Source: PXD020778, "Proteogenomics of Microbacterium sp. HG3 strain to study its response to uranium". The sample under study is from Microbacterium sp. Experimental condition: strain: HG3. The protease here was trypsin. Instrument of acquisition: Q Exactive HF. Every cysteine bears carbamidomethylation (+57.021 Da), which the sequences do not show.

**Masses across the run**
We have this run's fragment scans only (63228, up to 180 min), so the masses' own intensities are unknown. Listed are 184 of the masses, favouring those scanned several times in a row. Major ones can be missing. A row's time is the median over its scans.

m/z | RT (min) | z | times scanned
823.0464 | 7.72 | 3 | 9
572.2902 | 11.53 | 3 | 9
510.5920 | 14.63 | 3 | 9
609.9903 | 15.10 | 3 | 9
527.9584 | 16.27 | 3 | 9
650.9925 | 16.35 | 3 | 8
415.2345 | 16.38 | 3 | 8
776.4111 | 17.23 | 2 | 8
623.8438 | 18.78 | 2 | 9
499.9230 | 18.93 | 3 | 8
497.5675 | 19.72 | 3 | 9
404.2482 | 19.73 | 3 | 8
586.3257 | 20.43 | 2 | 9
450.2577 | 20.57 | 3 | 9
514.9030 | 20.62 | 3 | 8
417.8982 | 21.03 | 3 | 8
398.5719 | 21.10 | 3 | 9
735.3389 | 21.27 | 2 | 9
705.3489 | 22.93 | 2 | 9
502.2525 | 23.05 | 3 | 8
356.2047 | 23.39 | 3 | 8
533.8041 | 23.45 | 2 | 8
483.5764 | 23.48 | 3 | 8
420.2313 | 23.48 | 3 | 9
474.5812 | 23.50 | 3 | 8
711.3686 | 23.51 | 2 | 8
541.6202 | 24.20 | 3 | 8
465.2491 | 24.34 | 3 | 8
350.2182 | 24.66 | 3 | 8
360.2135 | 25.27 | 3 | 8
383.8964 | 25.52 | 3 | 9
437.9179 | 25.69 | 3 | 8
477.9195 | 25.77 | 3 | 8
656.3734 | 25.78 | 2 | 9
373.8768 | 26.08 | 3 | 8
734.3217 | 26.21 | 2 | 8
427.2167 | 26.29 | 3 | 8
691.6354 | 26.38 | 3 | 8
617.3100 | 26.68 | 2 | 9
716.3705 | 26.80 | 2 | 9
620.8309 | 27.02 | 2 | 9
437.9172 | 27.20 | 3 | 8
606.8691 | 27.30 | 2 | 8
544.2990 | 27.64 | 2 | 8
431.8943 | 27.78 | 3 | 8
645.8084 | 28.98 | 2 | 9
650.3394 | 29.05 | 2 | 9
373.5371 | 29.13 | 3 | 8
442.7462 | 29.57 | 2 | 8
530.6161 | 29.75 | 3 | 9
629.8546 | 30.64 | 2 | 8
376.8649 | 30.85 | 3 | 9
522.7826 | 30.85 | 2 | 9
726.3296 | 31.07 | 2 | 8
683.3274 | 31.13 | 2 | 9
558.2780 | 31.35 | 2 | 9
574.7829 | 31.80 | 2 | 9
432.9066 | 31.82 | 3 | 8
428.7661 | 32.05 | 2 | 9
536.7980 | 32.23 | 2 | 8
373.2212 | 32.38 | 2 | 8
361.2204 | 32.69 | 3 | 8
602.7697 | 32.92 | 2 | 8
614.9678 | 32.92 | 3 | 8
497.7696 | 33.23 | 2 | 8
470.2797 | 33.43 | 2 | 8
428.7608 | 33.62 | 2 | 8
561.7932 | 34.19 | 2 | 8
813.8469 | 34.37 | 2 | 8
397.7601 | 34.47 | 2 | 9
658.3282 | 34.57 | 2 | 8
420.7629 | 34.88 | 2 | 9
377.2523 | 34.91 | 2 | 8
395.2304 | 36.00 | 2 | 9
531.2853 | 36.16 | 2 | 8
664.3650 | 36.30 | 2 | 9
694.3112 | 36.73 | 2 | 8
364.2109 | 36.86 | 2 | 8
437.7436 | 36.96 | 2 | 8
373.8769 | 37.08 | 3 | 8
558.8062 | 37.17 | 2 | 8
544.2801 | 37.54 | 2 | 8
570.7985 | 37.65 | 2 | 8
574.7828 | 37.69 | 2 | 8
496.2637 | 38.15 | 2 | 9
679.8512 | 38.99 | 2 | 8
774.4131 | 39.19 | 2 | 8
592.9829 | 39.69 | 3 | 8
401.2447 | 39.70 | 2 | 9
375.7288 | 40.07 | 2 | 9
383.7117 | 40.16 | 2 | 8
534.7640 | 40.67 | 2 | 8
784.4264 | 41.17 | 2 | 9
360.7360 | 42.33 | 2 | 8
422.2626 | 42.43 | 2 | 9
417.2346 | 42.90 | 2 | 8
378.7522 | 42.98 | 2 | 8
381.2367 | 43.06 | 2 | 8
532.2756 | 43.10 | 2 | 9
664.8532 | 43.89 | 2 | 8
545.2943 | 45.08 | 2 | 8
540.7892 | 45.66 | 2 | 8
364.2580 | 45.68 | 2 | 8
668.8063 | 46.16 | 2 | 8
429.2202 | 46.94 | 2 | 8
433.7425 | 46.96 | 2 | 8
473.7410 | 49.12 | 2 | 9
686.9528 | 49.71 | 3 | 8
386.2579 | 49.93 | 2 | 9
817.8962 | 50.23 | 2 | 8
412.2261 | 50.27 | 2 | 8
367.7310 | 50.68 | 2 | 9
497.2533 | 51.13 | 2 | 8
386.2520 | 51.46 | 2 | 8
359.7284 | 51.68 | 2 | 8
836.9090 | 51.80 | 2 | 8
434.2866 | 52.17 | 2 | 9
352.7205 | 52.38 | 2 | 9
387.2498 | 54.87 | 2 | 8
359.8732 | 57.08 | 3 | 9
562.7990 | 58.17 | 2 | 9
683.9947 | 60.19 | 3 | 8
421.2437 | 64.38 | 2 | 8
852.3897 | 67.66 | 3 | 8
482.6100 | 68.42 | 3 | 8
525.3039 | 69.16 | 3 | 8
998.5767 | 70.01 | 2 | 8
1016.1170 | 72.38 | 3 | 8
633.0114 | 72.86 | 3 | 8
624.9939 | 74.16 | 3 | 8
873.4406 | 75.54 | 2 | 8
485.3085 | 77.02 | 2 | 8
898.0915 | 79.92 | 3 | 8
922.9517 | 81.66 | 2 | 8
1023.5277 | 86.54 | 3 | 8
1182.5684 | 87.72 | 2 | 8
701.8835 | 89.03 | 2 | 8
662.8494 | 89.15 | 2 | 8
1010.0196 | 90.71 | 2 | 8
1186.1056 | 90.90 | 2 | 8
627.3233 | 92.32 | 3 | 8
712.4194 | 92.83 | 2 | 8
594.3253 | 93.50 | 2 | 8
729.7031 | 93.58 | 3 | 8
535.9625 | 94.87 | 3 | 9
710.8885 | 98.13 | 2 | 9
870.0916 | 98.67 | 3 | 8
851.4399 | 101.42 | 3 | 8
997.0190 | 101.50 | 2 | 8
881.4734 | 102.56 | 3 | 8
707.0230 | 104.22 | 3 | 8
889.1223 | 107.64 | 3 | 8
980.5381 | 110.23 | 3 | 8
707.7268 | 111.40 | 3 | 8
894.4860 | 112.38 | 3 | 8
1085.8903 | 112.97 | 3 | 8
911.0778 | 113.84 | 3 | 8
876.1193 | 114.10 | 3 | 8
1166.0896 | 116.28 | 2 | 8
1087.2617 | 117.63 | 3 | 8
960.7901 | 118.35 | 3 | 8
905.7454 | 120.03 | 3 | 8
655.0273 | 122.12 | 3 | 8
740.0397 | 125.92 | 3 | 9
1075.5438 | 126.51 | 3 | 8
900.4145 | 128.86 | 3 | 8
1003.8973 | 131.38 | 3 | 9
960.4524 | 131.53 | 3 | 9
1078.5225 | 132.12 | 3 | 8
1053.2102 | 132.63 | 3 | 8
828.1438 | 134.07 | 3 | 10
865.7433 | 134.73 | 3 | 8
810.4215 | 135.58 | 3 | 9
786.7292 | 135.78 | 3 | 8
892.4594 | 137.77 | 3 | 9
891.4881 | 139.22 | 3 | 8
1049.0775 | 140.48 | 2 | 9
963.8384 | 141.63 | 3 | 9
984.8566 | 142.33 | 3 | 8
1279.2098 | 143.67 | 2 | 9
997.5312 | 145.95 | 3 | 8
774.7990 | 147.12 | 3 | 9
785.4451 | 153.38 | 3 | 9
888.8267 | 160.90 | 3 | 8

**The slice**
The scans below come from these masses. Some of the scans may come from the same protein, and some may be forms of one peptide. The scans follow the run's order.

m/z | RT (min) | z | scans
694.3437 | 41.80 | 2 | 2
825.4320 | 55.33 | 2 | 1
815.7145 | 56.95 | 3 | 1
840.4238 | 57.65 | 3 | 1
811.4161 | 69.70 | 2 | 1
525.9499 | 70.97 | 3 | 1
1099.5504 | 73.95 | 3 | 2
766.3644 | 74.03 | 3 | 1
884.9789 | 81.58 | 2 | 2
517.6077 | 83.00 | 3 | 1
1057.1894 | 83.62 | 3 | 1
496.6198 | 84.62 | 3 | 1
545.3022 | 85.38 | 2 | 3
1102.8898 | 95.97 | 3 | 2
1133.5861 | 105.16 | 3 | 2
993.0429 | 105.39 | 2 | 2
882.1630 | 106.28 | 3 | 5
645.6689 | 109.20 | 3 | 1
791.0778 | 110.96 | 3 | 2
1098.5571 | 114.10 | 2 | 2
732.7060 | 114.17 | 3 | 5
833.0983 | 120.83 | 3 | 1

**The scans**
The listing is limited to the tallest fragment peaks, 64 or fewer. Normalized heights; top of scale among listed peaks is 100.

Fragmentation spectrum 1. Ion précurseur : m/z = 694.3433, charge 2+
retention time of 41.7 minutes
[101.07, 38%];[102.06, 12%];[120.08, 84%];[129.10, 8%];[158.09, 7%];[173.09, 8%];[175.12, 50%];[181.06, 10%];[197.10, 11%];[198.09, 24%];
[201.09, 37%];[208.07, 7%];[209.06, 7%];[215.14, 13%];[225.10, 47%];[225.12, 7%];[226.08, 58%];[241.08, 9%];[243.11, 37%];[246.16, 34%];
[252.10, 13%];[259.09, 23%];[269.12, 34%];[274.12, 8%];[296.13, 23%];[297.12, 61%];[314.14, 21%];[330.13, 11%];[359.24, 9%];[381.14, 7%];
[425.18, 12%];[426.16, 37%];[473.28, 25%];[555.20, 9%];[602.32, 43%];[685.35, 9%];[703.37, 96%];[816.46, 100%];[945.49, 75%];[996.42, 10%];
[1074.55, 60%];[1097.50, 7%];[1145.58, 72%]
Annotated peaks:
101.07: a1+
102.06: immonium E
158.09: y1-NH3+
173.09: int. AE-CO
175.12: y1+
201.09: int. AE
215.14: int. LT
225.10: b2-H2O+
226.08: b2-NH3+
241.08: int. EE-H2O
243.11: b2+
246.16: y2+
259.09: int. EE
296.13: b3-H2O+
297.12: b3-NH3+
314.14: b3+
330.13: int. AEE
359.24: y3+
425.18: b4-H2O+
426.16: b4-NH3+
473.28: y4+
555.20: b5-NH3+
602.32: y5+
685.35: parent-H2O++
703.37: y6+
816.46: y7+
945.49: y8+
1074.55: y9+
1145.58: y10+
Best match: QNAEELTENLAR
Certainty: 0.99
Other candidates: n/a

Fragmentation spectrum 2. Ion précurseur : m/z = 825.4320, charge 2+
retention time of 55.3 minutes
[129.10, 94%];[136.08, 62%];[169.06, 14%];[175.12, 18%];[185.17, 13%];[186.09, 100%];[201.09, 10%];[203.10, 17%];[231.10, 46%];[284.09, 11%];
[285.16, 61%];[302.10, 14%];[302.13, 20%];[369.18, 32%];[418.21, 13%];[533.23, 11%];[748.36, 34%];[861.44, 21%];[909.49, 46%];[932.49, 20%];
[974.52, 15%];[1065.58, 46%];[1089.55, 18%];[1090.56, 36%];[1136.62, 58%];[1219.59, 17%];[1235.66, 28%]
Annotated peaks:
169.06: b2-H2O+
175.12: y1+
284.09: b3-H2O+
302.10: b3+
909.49: y8+
1065.58: y10+
1136.62: y11+
Best match: EGDIVAGVIQQGPNPR
Certainty: 0.90
Other candidates: n/a

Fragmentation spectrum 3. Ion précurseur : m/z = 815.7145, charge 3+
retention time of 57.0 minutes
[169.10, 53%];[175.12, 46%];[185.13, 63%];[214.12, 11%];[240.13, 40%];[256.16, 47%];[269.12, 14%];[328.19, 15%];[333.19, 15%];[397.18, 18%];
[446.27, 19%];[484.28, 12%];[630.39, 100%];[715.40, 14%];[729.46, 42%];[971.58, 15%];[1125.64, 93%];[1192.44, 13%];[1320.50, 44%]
Annotated peaks:
175.12: y1+
185.13: int. AL
269.12: int. PGN
333.19: y3+
397.18: int. QPGN
446.27: y4+
630.39: y6+
729.46: y7+
1125.64: y11+
1192.44: b10+
1320.50: b11+
Best match: SGMCNICHTMQPGNQVALLSAR
Certainty: 0.90
Other candidates: n/a

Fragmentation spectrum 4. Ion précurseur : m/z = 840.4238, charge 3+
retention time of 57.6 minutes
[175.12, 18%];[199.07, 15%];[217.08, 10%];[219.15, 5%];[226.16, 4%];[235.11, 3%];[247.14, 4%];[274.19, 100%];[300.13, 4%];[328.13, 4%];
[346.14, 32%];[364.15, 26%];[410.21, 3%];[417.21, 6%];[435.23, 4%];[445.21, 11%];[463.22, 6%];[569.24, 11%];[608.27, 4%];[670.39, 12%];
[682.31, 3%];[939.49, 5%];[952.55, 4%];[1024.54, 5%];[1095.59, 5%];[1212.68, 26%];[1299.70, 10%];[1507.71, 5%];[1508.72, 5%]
Annotated peaks:
175.12: y1+
199.07: b2-H2O+
217.08: b2+
219.15: int. FV-CO
226.16: int. PK
235.11: int. SF
247.14: int. FV
274.19: y2+
346.14: b3-H2O+
364.15: b3+
410.21: int. FVY
435.23: a4+
445.21: b4-H2O+
463.22: b4+
608.27: b5-H2O+
670.39: y6+
952.55: y9+
1212.68: y11+
1299.70: y12+
Best match: ESFVYIGDTAHSPYGPKPIADVR
Certainty: 0.90
Other candidates: n/a

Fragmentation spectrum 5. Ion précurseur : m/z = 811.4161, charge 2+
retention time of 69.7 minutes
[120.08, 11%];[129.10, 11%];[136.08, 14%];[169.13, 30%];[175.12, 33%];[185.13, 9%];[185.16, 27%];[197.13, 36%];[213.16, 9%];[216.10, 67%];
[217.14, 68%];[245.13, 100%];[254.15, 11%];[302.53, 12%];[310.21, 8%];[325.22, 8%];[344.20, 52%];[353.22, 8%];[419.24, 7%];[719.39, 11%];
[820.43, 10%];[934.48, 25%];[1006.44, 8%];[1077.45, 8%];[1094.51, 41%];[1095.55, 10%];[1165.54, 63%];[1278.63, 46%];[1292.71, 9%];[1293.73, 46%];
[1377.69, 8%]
Annotated peaks:
175.12: y1+
185.13: int. IA
185.16: int. LV-CO
213.16: int. LV
216.10: int. NT
217.14: a2+
245.13: b2+
344.20: b3+
419.24: y3+
719.39: y7+
820.43: y8+
934.48: y9+
1094.51: y10+
1165.54: y11+
1278.63: y12+
1377.69: y13+
Best match: MLVIACNTASAAMLR
Certainty: 0.99
Other candidates: n/a

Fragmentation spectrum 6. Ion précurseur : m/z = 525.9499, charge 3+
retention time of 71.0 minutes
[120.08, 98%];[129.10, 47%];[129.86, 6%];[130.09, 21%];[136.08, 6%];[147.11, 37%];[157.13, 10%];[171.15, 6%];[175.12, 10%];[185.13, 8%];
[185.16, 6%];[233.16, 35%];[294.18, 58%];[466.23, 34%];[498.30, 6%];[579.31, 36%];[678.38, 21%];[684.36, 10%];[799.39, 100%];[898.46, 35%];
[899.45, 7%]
Annotated peaks:
120.08: immonium F
129.10: y1-H2O+
130.09: y1-NH3+
147.11: y1+
157.13: int. IA-CO
185.13: int. IA
294.18: y2+
466.23: y4+
498.30: b4+
579.31: y5+
678.38: y6+
684.36: b6+
799.39: b7+
898.46: b8+
Best match: LRDIADDVVLGDFK
Certainty: 0.99
Other candidates: n/a

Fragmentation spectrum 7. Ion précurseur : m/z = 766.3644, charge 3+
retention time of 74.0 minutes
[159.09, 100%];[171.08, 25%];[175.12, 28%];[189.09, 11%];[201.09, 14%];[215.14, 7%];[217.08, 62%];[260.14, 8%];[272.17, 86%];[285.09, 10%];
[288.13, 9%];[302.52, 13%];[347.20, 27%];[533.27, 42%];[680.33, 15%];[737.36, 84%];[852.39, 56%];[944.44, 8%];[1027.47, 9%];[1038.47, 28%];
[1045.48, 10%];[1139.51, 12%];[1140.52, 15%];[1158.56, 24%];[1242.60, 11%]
Annotated peaks:
159.09: immonium W
175.12: y1+
189.09: a2+
201.09: int. AE
215.14: int. TL
217.08: b2+
347.20: y3+
533.27: y5+
680.33: y6+
737.36: y7+
852.39: y8+
944.44: b8+
1027.47: b9-H2O+
1038.47: y9+
1045.48: b9+
1139.51: y10+
1140.52: y10+ isotope
1158.56: b10+
1242.60: b11-NH3+
Best match: TDAEIERETLTWDGFGEATR
Certainty: 0.99
Other candidates: n/a

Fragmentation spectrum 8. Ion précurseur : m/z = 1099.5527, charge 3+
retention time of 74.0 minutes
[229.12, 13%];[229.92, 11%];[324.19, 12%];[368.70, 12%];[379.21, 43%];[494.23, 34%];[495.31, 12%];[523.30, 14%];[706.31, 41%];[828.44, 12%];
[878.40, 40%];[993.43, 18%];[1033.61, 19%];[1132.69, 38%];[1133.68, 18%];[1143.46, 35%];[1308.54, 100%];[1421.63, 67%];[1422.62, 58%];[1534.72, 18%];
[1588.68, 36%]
Annotated peaks:
379.21: y3+
494.23: y4+
495.31: a5+
523.30: b5+
706.31: y6+
878.40: y8+
993.43: y9+
1033.61: b10+
1132.69: b11+
1308.54: y12+
1421.63: y13+
1534.72: y14+
Best match: KTGHVAVLQVVKDEEGAIIGEEDATPDDFGR as its M+1 isotope
Certainty: 0.85
Other candidates: other (prob. 0.15)

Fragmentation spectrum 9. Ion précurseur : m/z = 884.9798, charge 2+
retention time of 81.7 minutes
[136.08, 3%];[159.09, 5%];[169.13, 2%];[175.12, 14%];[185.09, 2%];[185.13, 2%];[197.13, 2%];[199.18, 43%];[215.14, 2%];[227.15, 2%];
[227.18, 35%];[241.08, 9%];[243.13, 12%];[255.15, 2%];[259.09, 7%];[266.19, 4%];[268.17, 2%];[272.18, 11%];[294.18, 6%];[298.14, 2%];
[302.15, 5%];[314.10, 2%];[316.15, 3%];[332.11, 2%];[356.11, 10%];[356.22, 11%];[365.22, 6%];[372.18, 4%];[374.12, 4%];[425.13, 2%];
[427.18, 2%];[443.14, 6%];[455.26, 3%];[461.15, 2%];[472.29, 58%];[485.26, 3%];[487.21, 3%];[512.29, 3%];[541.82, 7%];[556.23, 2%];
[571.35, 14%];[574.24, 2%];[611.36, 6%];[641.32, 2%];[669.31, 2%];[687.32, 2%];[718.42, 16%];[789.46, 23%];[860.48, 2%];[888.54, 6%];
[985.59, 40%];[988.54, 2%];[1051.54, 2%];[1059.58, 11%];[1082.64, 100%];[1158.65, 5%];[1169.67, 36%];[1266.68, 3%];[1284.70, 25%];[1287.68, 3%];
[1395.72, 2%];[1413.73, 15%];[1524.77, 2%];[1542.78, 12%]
Annotated peaks:
169.13: int. PV-CO
175.12: y1+
185.09: int. SP
197.13: int. PV
199.18: a2+
215.14: int. LE-CO
227.18: b2+
241.08: int. EE-H2O
243.13: int. LE
259.09: int. EE
268.17: int. PVA
294.18: int. PPV
314.10: int. EDS-H2O
332.11: int. EDS
356.11: int. EED-H2O
356.22: b3+
365.22: int. PPVA
372.18: int. LEE
374.12: int. EED
455.26: y4-NH3+
461.15: int. EEDS
472.29: y4+
485.26: b4+
487.21: int. LEED
541.82: y10++
571.35: y5+
611.36: int. PPVAFV
669.31: b6-H2O+
687.32: b6+
718.42: y6+
789.46: y7+
888.54: y8+
985.59: y9+
1082.64: y10+
1169.67: y11+
1266.68: y12-H2O+
1284.70: y12+
1395.72: y13-H2O+
1413.73: y13+
1524.77: y14-H2O+
1542.78: y14+
Best match: LLEEDSPPVAFVPTVR
Certainty: 0.99
Other candidates: n/a

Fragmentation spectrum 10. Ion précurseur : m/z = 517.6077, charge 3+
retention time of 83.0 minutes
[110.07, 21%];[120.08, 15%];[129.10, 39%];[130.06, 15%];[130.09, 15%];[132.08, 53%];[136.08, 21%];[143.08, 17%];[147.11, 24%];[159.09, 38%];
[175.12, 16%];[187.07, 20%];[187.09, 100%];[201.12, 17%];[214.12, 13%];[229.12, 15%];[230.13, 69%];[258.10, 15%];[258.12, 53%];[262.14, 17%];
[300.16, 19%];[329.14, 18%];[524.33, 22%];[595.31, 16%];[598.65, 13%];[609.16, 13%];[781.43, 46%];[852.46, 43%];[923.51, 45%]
Annotated peaks:
110.07: immonium H
143.08: int. AA
159.09: immonium W
175.12: y1+
187.07: int. DA
201.12: int. ID-CO
214.12: int. AAA
229.12: int. ID
230.13: a2+
258.12: b2+
300.16: int. IDA
329.14: int. DAAA
524.33: y4+
781.43: y7+
852.46: y8+
923.51: y9+
Best match: AWIDAAAAAADHVLR
Certainty: 0.90
Other candidates: n/a

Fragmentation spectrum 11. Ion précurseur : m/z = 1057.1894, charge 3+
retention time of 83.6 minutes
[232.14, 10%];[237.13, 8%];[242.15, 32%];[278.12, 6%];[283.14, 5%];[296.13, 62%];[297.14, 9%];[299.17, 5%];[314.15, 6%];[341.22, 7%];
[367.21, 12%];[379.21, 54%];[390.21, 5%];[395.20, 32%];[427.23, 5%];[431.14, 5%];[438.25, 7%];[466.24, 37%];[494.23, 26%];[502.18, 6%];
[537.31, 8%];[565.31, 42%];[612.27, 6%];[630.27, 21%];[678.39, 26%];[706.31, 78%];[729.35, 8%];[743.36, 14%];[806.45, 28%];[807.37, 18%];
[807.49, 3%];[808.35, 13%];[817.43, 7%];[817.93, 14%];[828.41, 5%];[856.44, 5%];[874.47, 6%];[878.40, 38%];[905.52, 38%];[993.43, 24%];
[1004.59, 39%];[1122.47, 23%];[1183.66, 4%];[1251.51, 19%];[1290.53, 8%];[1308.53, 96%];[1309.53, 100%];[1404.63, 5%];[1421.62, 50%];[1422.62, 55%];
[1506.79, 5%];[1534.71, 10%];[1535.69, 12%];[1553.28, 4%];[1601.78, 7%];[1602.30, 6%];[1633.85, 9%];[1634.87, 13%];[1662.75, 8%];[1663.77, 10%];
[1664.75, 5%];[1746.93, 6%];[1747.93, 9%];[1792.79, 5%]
Annotated peaks:
232.14: y2+
237.13: int. HV
242.15: int. LQ
278.12: b3-H2O+
296.13: b3+
341.22: int. VLQ
367.21: a4+
379.21: y3+
395.20: b4+
431.14: int. DEEG
438.25: a5+
466.24: b5+
494.23: y4+
537.31: a6+
565.31: b6+
678.39: b7+
706.31: y6+
806.45: b8+
807.37: y7+
817.43: b16++
817.93: b16++ isotope
878.40: y8+
905.52: b9+
993.43: y9+
1004.59: b10+
1122.47: y10+
1251.51: y11+
1290.53: y12-H2O+
1308.53: y12+
1309.53: y12+ isotope
1421.62: y13+
1422.62: y13+ isotope
1534.71: y14+
1633.85: b16+
1662.75: y16+
1746.93: b17+
1747.93: b17+ isotope
Best match: TGHVAVLQVVKDEEGAIIGEEDATPDDFGR as its M+2 isotope
Certainty: 0.99
Other candidates: n/a

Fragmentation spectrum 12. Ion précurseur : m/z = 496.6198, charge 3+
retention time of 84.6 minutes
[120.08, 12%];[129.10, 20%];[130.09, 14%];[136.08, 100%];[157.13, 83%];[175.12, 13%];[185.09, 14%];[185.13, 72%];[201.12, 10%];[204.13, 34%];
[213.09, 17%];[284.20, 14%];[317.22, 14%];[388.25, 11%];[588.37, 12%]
Annotated peaks:
129.10: y1-H2O+
130.09: y1-NH3+
136.08: immonium Y
157.13: a2+
185.09: int. PD-CO
185.13: b2+
201.12: int. LS
204.13: y2+
213.09: int. PD
284.20: b3+
317.22: y3+
388.25: y4+
588.37: y6+
Best match: ALVPDYQLSLAIGK
Certainty: 0.90
Other candidates: n/a

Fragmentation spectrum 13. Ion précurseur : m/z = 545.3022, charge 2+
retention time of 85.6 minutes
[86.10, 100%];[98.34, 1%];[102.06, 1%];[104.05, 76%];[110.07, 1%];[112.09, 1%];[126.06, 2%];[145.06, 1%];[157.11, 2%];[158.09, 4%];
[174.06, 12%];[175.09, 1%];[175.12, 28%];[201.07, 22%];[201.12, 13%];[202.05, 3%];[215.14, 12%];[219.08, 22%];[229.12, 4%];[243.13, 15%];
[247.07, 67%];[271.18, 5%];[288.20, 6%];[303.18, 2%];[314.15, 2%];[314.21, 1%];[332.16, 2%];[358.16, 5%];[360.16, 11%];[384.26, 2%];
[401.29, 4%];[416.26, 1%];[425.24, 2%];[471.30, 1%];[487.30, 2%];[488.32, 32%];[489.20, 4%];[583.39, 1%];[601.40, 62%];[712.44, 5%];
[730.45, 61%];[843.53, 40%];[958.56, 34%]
Annotated peaks:
86.10: immonium L/I
102.06: immonium E
104.05: immonium M
112.09: immonium R-NH3
157.11: y1-H2O+
158.09: y1-NH3+
175.12: y1+
201.12: int. LS
215.14: int. IE-CO
219.08: a2+
229.12: int. DI
243.13: int. IE
247.07: b2+
271.18: y2-NH3+
288.20: y2+
314.21: int. LSL
332.16: a3+
358.16: int. DIE
360.16: b3+
384.26: y3-NH3+
401.29: y3+
471.30: y4-NH3+
488.32: y4+
489.20: b4+
583.39: y5-H2O+
601.40: y5+
712.44: y6-H2O+
730.45: y6+
843.53: y7+
958.56: y8+
Best match: MDIELSLLR
Certainty: 0.99
Other candidates: n/a

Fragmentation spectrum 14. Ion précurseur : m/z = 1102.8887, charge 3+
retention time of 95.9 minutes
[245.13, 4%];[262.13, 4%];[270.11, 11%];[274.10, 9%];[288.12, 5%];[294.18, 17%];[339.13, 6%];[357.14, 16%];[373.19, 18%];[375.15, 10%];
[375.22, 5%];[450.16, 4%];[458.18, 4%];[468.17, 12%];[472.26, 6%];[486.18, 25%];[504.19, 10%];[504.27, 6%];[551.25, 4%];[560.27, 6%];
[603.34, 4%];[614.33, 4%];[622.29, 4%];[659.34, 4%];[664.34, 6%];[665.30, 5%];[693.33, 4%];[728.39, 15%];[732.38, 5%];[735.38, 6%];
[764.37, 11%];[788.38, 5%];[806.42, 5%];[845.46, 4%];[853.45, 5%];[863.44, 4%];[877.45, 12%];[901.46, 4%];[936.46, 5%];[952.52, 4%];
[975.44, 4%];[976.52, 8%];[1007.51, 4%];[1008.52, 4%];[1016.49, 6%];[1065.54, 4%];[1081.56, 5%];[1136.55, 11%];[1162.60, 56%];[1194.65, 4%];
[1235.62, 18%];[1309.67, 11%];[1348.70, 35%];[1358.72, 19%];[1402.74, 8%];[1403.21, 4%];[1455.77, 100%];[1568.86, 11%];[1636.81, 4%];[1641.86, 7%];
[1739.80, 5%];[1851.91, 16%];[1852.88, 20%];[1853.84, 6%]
Annotated peaks:
245.13: int. PF
270.11: int. EGT-H2O
274.10: b3+
288.12: int. EGT
294.18: int. PPV
357.14: b4-H2O+
373.19: int. PFQ
375.15: b4+
375.22: y3+
472.26: int. PFQV
486.18: b5-H2O+
504.19: b5+
504.27: y4+
560.27: int. PGYLE
603.34: y5+
614.33: int. PFQVAA
659.34: int. PGYLEV
728.39: y13++
732.38: y6+
845.46: y7+
975.44: b9+
1008.52: y8+
1065.54: y9+
1162.60: y10+
1358.72: y12+
1455.77: y13+
1568.86: y14+
Best match: SEGTEPFQVAAAGGHAEVLPPVPGYLEVELDK
Certainty: 0.99
Other candidates: n/a

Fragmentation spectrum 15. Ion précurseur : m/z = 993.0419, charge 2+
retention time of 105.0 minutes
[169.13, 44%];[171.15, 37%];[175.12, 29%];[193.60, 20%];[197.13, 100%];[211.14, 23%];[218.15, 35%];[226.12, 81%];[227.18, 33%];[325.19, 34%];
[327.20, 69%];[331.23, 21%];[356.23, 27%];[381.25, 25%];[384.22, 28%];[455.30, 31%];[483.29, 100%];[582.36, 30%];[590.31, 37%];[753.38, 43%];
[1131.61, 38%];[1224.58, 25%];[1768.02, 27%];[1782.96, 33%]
Annotated peaks: no ion series assigned
Best match: none found

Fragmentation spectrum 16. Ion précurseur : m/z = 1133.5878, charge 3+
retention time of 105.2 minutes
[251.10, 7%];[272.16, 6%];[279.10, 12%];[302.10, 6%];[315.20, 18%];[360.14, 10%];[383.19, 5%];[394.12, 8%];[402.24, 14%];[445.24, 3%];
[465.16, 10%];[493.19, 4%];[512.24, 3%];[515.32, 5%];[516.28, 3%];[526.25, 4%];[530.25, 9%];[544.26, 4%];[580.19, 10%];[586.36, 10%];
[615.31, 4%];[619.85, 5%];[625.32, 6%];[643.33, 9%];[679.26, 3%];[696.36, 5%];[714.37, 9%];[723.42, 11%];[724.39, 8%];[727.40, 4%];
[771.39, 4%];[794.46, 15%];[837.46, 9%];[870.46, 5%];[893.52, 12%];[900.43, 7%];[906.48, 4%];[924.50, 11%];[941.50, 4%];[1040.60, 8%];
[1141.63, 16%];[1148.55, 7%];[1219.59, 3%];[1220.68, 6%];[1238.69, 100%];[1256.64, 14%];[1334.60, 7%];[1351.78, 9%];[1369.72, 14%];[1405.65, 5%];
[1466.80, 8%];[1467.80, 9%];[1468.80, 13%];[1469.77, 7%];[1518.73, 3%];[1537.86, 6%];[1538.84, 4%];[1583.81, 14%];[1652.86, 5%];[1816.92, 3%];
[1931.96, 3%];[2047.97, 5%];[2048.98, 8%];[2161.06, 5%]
Annotated peaks:
251.10: int. DY-CO
272.16: b3+
279.10: int. DY
302.10: int. DAD
315.20: y3+
360.14: int. TEE
383.19: b4-H2O+
394.12: int. DYD
402.24: y4+
445.24: int. PTFV
465.16: int. DYDA
493.19: int. VDYD
512.24: b5-H2O+
515.32: y5+
516.28: int. PTFVA
530.25: b5+
586.36: y6+
619.85: y12++
625.32: b6-H2O+
643.33: b6+
696.36: b7-H2O+
714.37: b7+
723.42: y7+
771.39: b8+
794.46: y8+
893.52: y9+
900.43: b9+
1040.60: y10+
1141.63: b11+
1220.68: y12-H2O+
1238.69: y12+
1256.64: b12+
1351.78: y13+
1369.72: b13+
1466.80: y14+
1467.80: y14+ isotope
1468.80: b14+
1583.81: b15+
1652.86: y16+
2047.97: b19+
2048.98: b19+ isotope
2161.06: b20+
Best match: AVTEELAGEKIDIVDYDADLPTFVAHALSPAK
Certainty: 0.99
Other candidates: n/a

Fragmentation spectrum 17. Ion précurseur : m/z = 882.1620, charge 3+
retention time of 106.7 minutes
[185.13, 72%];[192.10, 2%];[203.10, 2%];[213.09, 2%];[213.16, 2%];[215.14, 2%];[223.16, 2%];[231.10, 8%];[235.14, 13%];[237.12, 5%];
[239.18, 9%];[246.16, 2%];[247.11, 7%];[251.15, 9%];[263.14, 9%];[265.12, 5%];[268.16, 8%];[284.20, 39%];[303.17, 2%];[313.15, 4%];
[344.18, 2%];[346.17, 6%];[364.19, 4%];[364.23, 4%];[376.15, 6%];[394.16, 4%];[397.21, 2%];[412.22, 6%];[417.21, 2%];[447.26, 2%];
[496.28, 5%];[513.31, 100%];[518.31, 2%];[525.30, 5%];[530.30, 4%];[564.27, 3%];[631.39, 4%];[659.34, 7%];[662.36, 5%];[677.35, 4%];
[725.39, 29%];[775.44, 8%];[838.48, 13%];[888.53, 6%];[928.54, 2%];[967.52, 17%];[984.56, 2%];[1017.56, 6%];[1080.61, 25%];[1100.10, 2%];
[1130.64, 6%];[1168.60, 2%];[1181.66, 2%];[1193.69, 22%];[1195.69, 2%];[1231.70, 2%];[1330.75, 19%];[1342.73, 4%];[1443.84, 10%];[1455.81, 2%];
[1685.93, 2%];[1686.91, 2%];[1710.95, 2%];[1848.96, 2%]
Annotated peaks:
185.13: b2+
203.10: int. TE-CO
213.09: int. PD
213.16: int. IV
223.16: int. LH-CO
231.10: int. TE
235.14: int. VY-CO
237.12: int. YT-CO
246.16: y2+
247.11: int. YT-H2O
251.15: int. LH
263.14: int. VY
265.12: int. YT
268.16: int. PAV
284.20: b3+
313.15: int. GSPA
344.18: int. TEI
346.17: int. VYT-H2O
364.19: int. VYT
364.23: int. LHL
376.15: int. YTE-H2O
394.16: int. YTE
447.26: b4+
513.31: y5+
518.31: int. PAVLH
530.30: b5-H2O+
631.39: int. PAVLHL
659.34: b6-H2O+
677.35: b6+
725.39: y7+
838.48: y8+
967.52: y9+
984.56: y19++
1080.61: y10+
1193.69: y11+
1330.75: y12+
1443.84: y13+
Best match: AIVYTEIGSPAVLHLIEIPDPVAAR
Certainty: 0.99
Other candidates: n/a

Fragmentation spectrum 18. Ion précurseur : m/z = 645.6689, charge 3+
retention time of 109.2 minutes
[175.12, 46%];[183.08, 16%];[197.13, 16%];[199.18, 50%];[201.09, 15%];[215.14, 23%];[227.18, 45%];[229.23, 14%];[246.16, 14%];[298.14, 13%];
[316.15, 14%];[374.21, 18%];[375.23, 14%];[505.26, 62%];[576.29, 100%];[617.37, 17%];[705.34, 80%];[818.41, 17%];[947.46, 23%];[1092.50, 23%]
Annotated peaks:
175.12: y1+
183.08: int. AE-H2O
199.18: a2+
201.09: int. AE
227.18: b2+
246.16: y2+
298.14: int. LDS-H2O
316.15: int. LDS
374.21: y3+
505.26: y4+
576.29: y5+
705.34: y6+
818.41: y7+
947.46: y8+
Best match: ILLDSLDFAEIEAMQAR
Certainty: 0.99
Other candidates: n/a

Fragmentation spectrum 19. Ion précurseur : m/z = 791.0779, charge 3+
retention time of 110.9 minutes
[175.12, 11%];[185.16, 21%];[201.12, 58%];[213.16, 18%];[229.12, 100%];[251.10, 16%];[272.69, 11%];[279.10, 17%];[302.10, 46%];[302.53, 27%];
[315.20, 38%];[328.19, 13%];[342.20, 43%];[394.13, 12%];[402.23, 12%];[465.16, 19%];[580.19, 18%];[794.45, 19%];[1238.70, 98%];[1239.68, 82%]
Relative to scan 16, the neutral mass is about 1027.53 Da lighter. Shared peaks include that scan's y3+, y4+, y8+ and y12+.
Annotated peaks:
185.16: int. IV-CO
201.12: a2+
213.16: int. IV
229.12: b2+
251.10: int. DY-CO
279.10: int. DY
302.10: int. DAD
315.20: y3+
328.19: int. DIV
342.20: b3+
402.23: y4+
465.16: int. DYDA
794.45: y8+
1238.70: y12+
Best match: IDIVDYDADLPTFVAHALSPAK
Certainty: 0.90
Other candidates: n/a

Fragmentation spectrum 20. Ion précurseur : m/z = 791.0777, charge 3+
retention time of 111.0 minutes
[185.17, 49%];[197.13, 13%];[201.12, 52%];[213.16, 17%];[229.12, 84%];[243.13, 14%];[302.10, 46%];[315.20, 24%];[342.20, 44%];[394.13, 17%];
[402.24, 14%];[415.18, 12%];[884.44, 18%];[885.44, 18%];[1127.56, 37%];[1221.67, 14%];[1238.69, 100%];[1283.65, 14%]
The same precursor as scan 19 and at about the same time. Shared peaks include that scan's b2+, b3+, y3+, y4+ and y12+.
Annotated peaks:
185.17: int. IV-CO
201.12: a2+
213.16: int. IV
229.12: b2+
302.10: int. DAD
315.20: y3+
342.20: b3+
394.13: int. DYD
402.24: y4+
415.18: int. DADL
884.44: b16-H2O++
1221.67: y12-NH3+
1238.69: y12+
Best match: IDIVDYDADLPTFVAHALSPAK
Certainty: 0.60
Other candidates: other (prob. 0.40)

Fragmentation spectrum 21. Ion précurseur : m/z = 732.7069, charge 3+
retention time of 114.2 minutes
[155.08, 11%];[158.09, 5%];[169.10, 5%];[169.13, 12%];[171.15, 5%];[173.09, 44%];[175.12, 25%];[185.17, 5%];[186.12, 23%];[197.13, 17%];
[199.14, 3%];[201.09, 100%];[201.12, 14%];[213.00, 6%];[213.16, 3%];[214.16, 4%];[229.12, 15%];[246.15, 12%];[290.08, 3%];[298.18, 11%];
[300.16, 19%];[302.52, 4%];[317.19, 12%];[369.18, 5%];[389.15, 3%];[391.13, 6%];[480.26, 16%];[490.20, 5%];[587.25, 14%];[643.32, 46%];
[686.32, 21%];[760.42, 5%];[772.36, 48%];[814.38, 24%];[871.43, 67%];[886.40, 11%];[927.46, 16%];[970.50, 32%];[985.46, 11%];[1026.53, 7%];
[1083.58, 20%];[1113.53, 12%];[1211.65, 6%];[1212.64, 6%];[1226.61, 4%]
Annotated peaks:
158.09: y1-NH3+
169.13: int. VP-CO
171.15: int. VV-CO
173.09: a2+
175.12: y1+
185.17: int. LV-CO
197.13: int. VP
199.14: int. VV
201.09: b2+
201.12: int. VT
213.16: int. LV
229.12: int. EV
246.15: y2+
290.08: int. CE
298.18: int. PVT
300.16: b3+
317.19: y3+
389.15: int. CEV
391.13: int. TCE
480.26: y4+
490.20: int. VTCE
587.25: int. PVTCE
643.32: y5+
686.32: int. PVTCEV
772.36: y6+
871.43: y7+
886.40: b8+
970.50: y8+
985.46: b9+
1083.58: y9+
1113.53: b10+
1211.65: y10+
1212.64: y10+ isotope
1226.61: b11+
Best match: AEVPVTCEVQLVVEYYAAR
Certainty: 0.99
Other candidates: n/a

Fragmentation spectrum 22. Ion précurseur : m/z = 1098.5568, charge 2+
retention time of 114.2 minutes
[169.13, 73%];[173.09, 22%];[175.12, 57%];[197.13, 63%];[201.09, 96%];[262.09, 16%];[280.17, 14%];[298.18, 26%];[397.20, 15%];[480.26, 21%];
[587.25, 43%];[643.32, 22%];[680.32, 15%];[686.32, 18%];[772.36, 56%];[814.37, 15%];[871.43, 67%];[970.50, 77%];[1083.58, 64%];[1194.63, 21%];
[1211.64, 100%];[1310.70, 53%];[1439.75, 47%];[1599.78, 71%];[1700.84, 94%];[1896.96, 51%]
Same neutral mass as scan 21, in a different charge state and at about the same time. The peaks in common include that scan's y1+, y4+, y5+, y6+, y7+, y8+, y9+ and y10+.
Annotated peaks:
169.13: int. VP-CO
173.09: a2+
175.12: y1+
197.13: int. VP
201.09: b2+
262.09: int. TC
280.17: int. PVT-H2O
298.18: int. PVT
397.20: b4+
480.26: y4+
587.25: int. PVTCE
643.32: y5+
686.32: int. PVTCEV
772.36: y6+
871.43: y7+
970.50: y8+
1083.58: y9+
1194.63: y10-NH3+
1211.64: y10+
1310.70: y11+
1439.75: y12+
1599.78: y13+
1700.84: y14+
1896.96: y16+
Best match: AEVPVTCEVQLVVEYYAAR
Certainty: 0.99
Other candidates: n/a

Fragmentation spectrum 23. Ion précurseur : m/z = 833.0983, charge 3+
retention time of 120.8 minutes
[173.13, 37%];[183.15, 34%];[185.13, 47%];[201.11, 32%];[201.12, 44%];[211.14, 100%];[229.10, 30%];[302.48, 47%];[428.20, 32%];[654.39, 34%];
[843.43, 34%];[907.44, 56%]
Annotated peaks:
185.13: b2+
654.39: b7+
907.44: y8+
Best match: LALADGIPLIPMAQWGTQEIM[Oxidation]GR
Certainty: 0.60
Other candidates: other (prob. 0.40)

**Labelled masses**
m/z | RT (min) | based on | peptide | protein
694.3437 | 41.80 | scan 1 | QNAEELTENLAR | -
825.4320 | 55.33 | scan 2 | EGDIVAGVIQQGPNPR | nusA
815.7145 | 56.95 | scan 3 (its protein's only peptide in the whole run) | SGMCNICHTMQPGNQVALLSAR | FBP domain-containing protein (A0AAJ6APN6) (rests on one peptide)
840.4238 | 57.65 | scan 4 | ESFVYIGDTAHSPYGPKPIADVR | murI
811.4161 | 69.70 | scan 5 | MLVIACNTASAAMLR | murI
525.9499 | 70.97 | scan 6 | LRDIADDVVLGDFK | nusA
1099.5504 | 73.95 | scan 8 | KTGHVAVLQVVKDEEGAIIGEEDATPDDFGR as its M+1 isotope | nusA
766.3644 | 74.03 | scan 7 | TDAEIERETLTWDGFGEATR | -
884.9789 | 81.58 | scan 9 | LLEEDSPPVAFVPTVR | -
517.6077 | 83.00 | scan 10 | AWIDAAAAAADHVLR | -
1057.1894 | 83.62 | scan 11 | TGHVAVLQVVKDEEGAIIGEEDATPDDFGR as its M+2 isotope | nusA
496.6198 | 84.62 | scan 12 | ALVPDYQLSLAIGK | nusA
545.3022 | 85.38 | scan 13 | MDIELSLLR | nusA
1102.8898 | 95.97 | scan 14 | SEGTEPFQVAAAGGHAEVLPPVPGYLEVELDK | rpsD
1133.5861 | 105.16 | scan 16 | AVTEELAGEKIDIVDYDADLPTFVAHALSPAK | nusA
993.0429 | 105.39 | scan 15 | not assigned | -
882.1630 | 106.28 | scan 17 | AIVYTEIGSPAVLHLIEIPDPVAAR | -
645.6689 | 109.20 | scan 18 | ILLDSLDFAEIEAMQAR | -
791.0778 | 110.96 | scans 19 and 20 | IDIVDYDADLPTFVAHALSPAK | nusA
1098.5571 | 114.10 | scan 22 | AEVPVTCEVQLVVEYYAAR | rpsD
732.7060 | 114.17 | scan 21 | AEVPVTCEVQLVVEYYAAR | rpsD
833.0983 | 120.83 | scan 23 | LALADGIPLIPMAQWGTQEIM[Oxidation]GR (uncertain) | -

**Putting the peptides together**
- Scans 2, 6, 8, 11, 12, 13, 16 and 19: 8 peptides of Transcription termination factor NusA (nusA, A0ACD4B228, Microbacterium maritypicum). These scans cover residues 1-9, 55-85, 99-112, 115-130, 242-273 and 289-302 of its 327 residues. Scan 20 may belong here too.
- Scans 4 and 5: 2 peptides of Glutamate racemase (murI, A0ACD4BA24, Microbacterium maritypicum). These scans cover residues 29-51 and 68-82 of its 276 residues.
- Scans 14, 21 and 22: 2 peptides of 30S ribosomal protein S4 (rpsD, A0ACD4BAF8, Microbacterium maritypicum). These scans cover residues 148-179 and 191-209 of its 209 residues.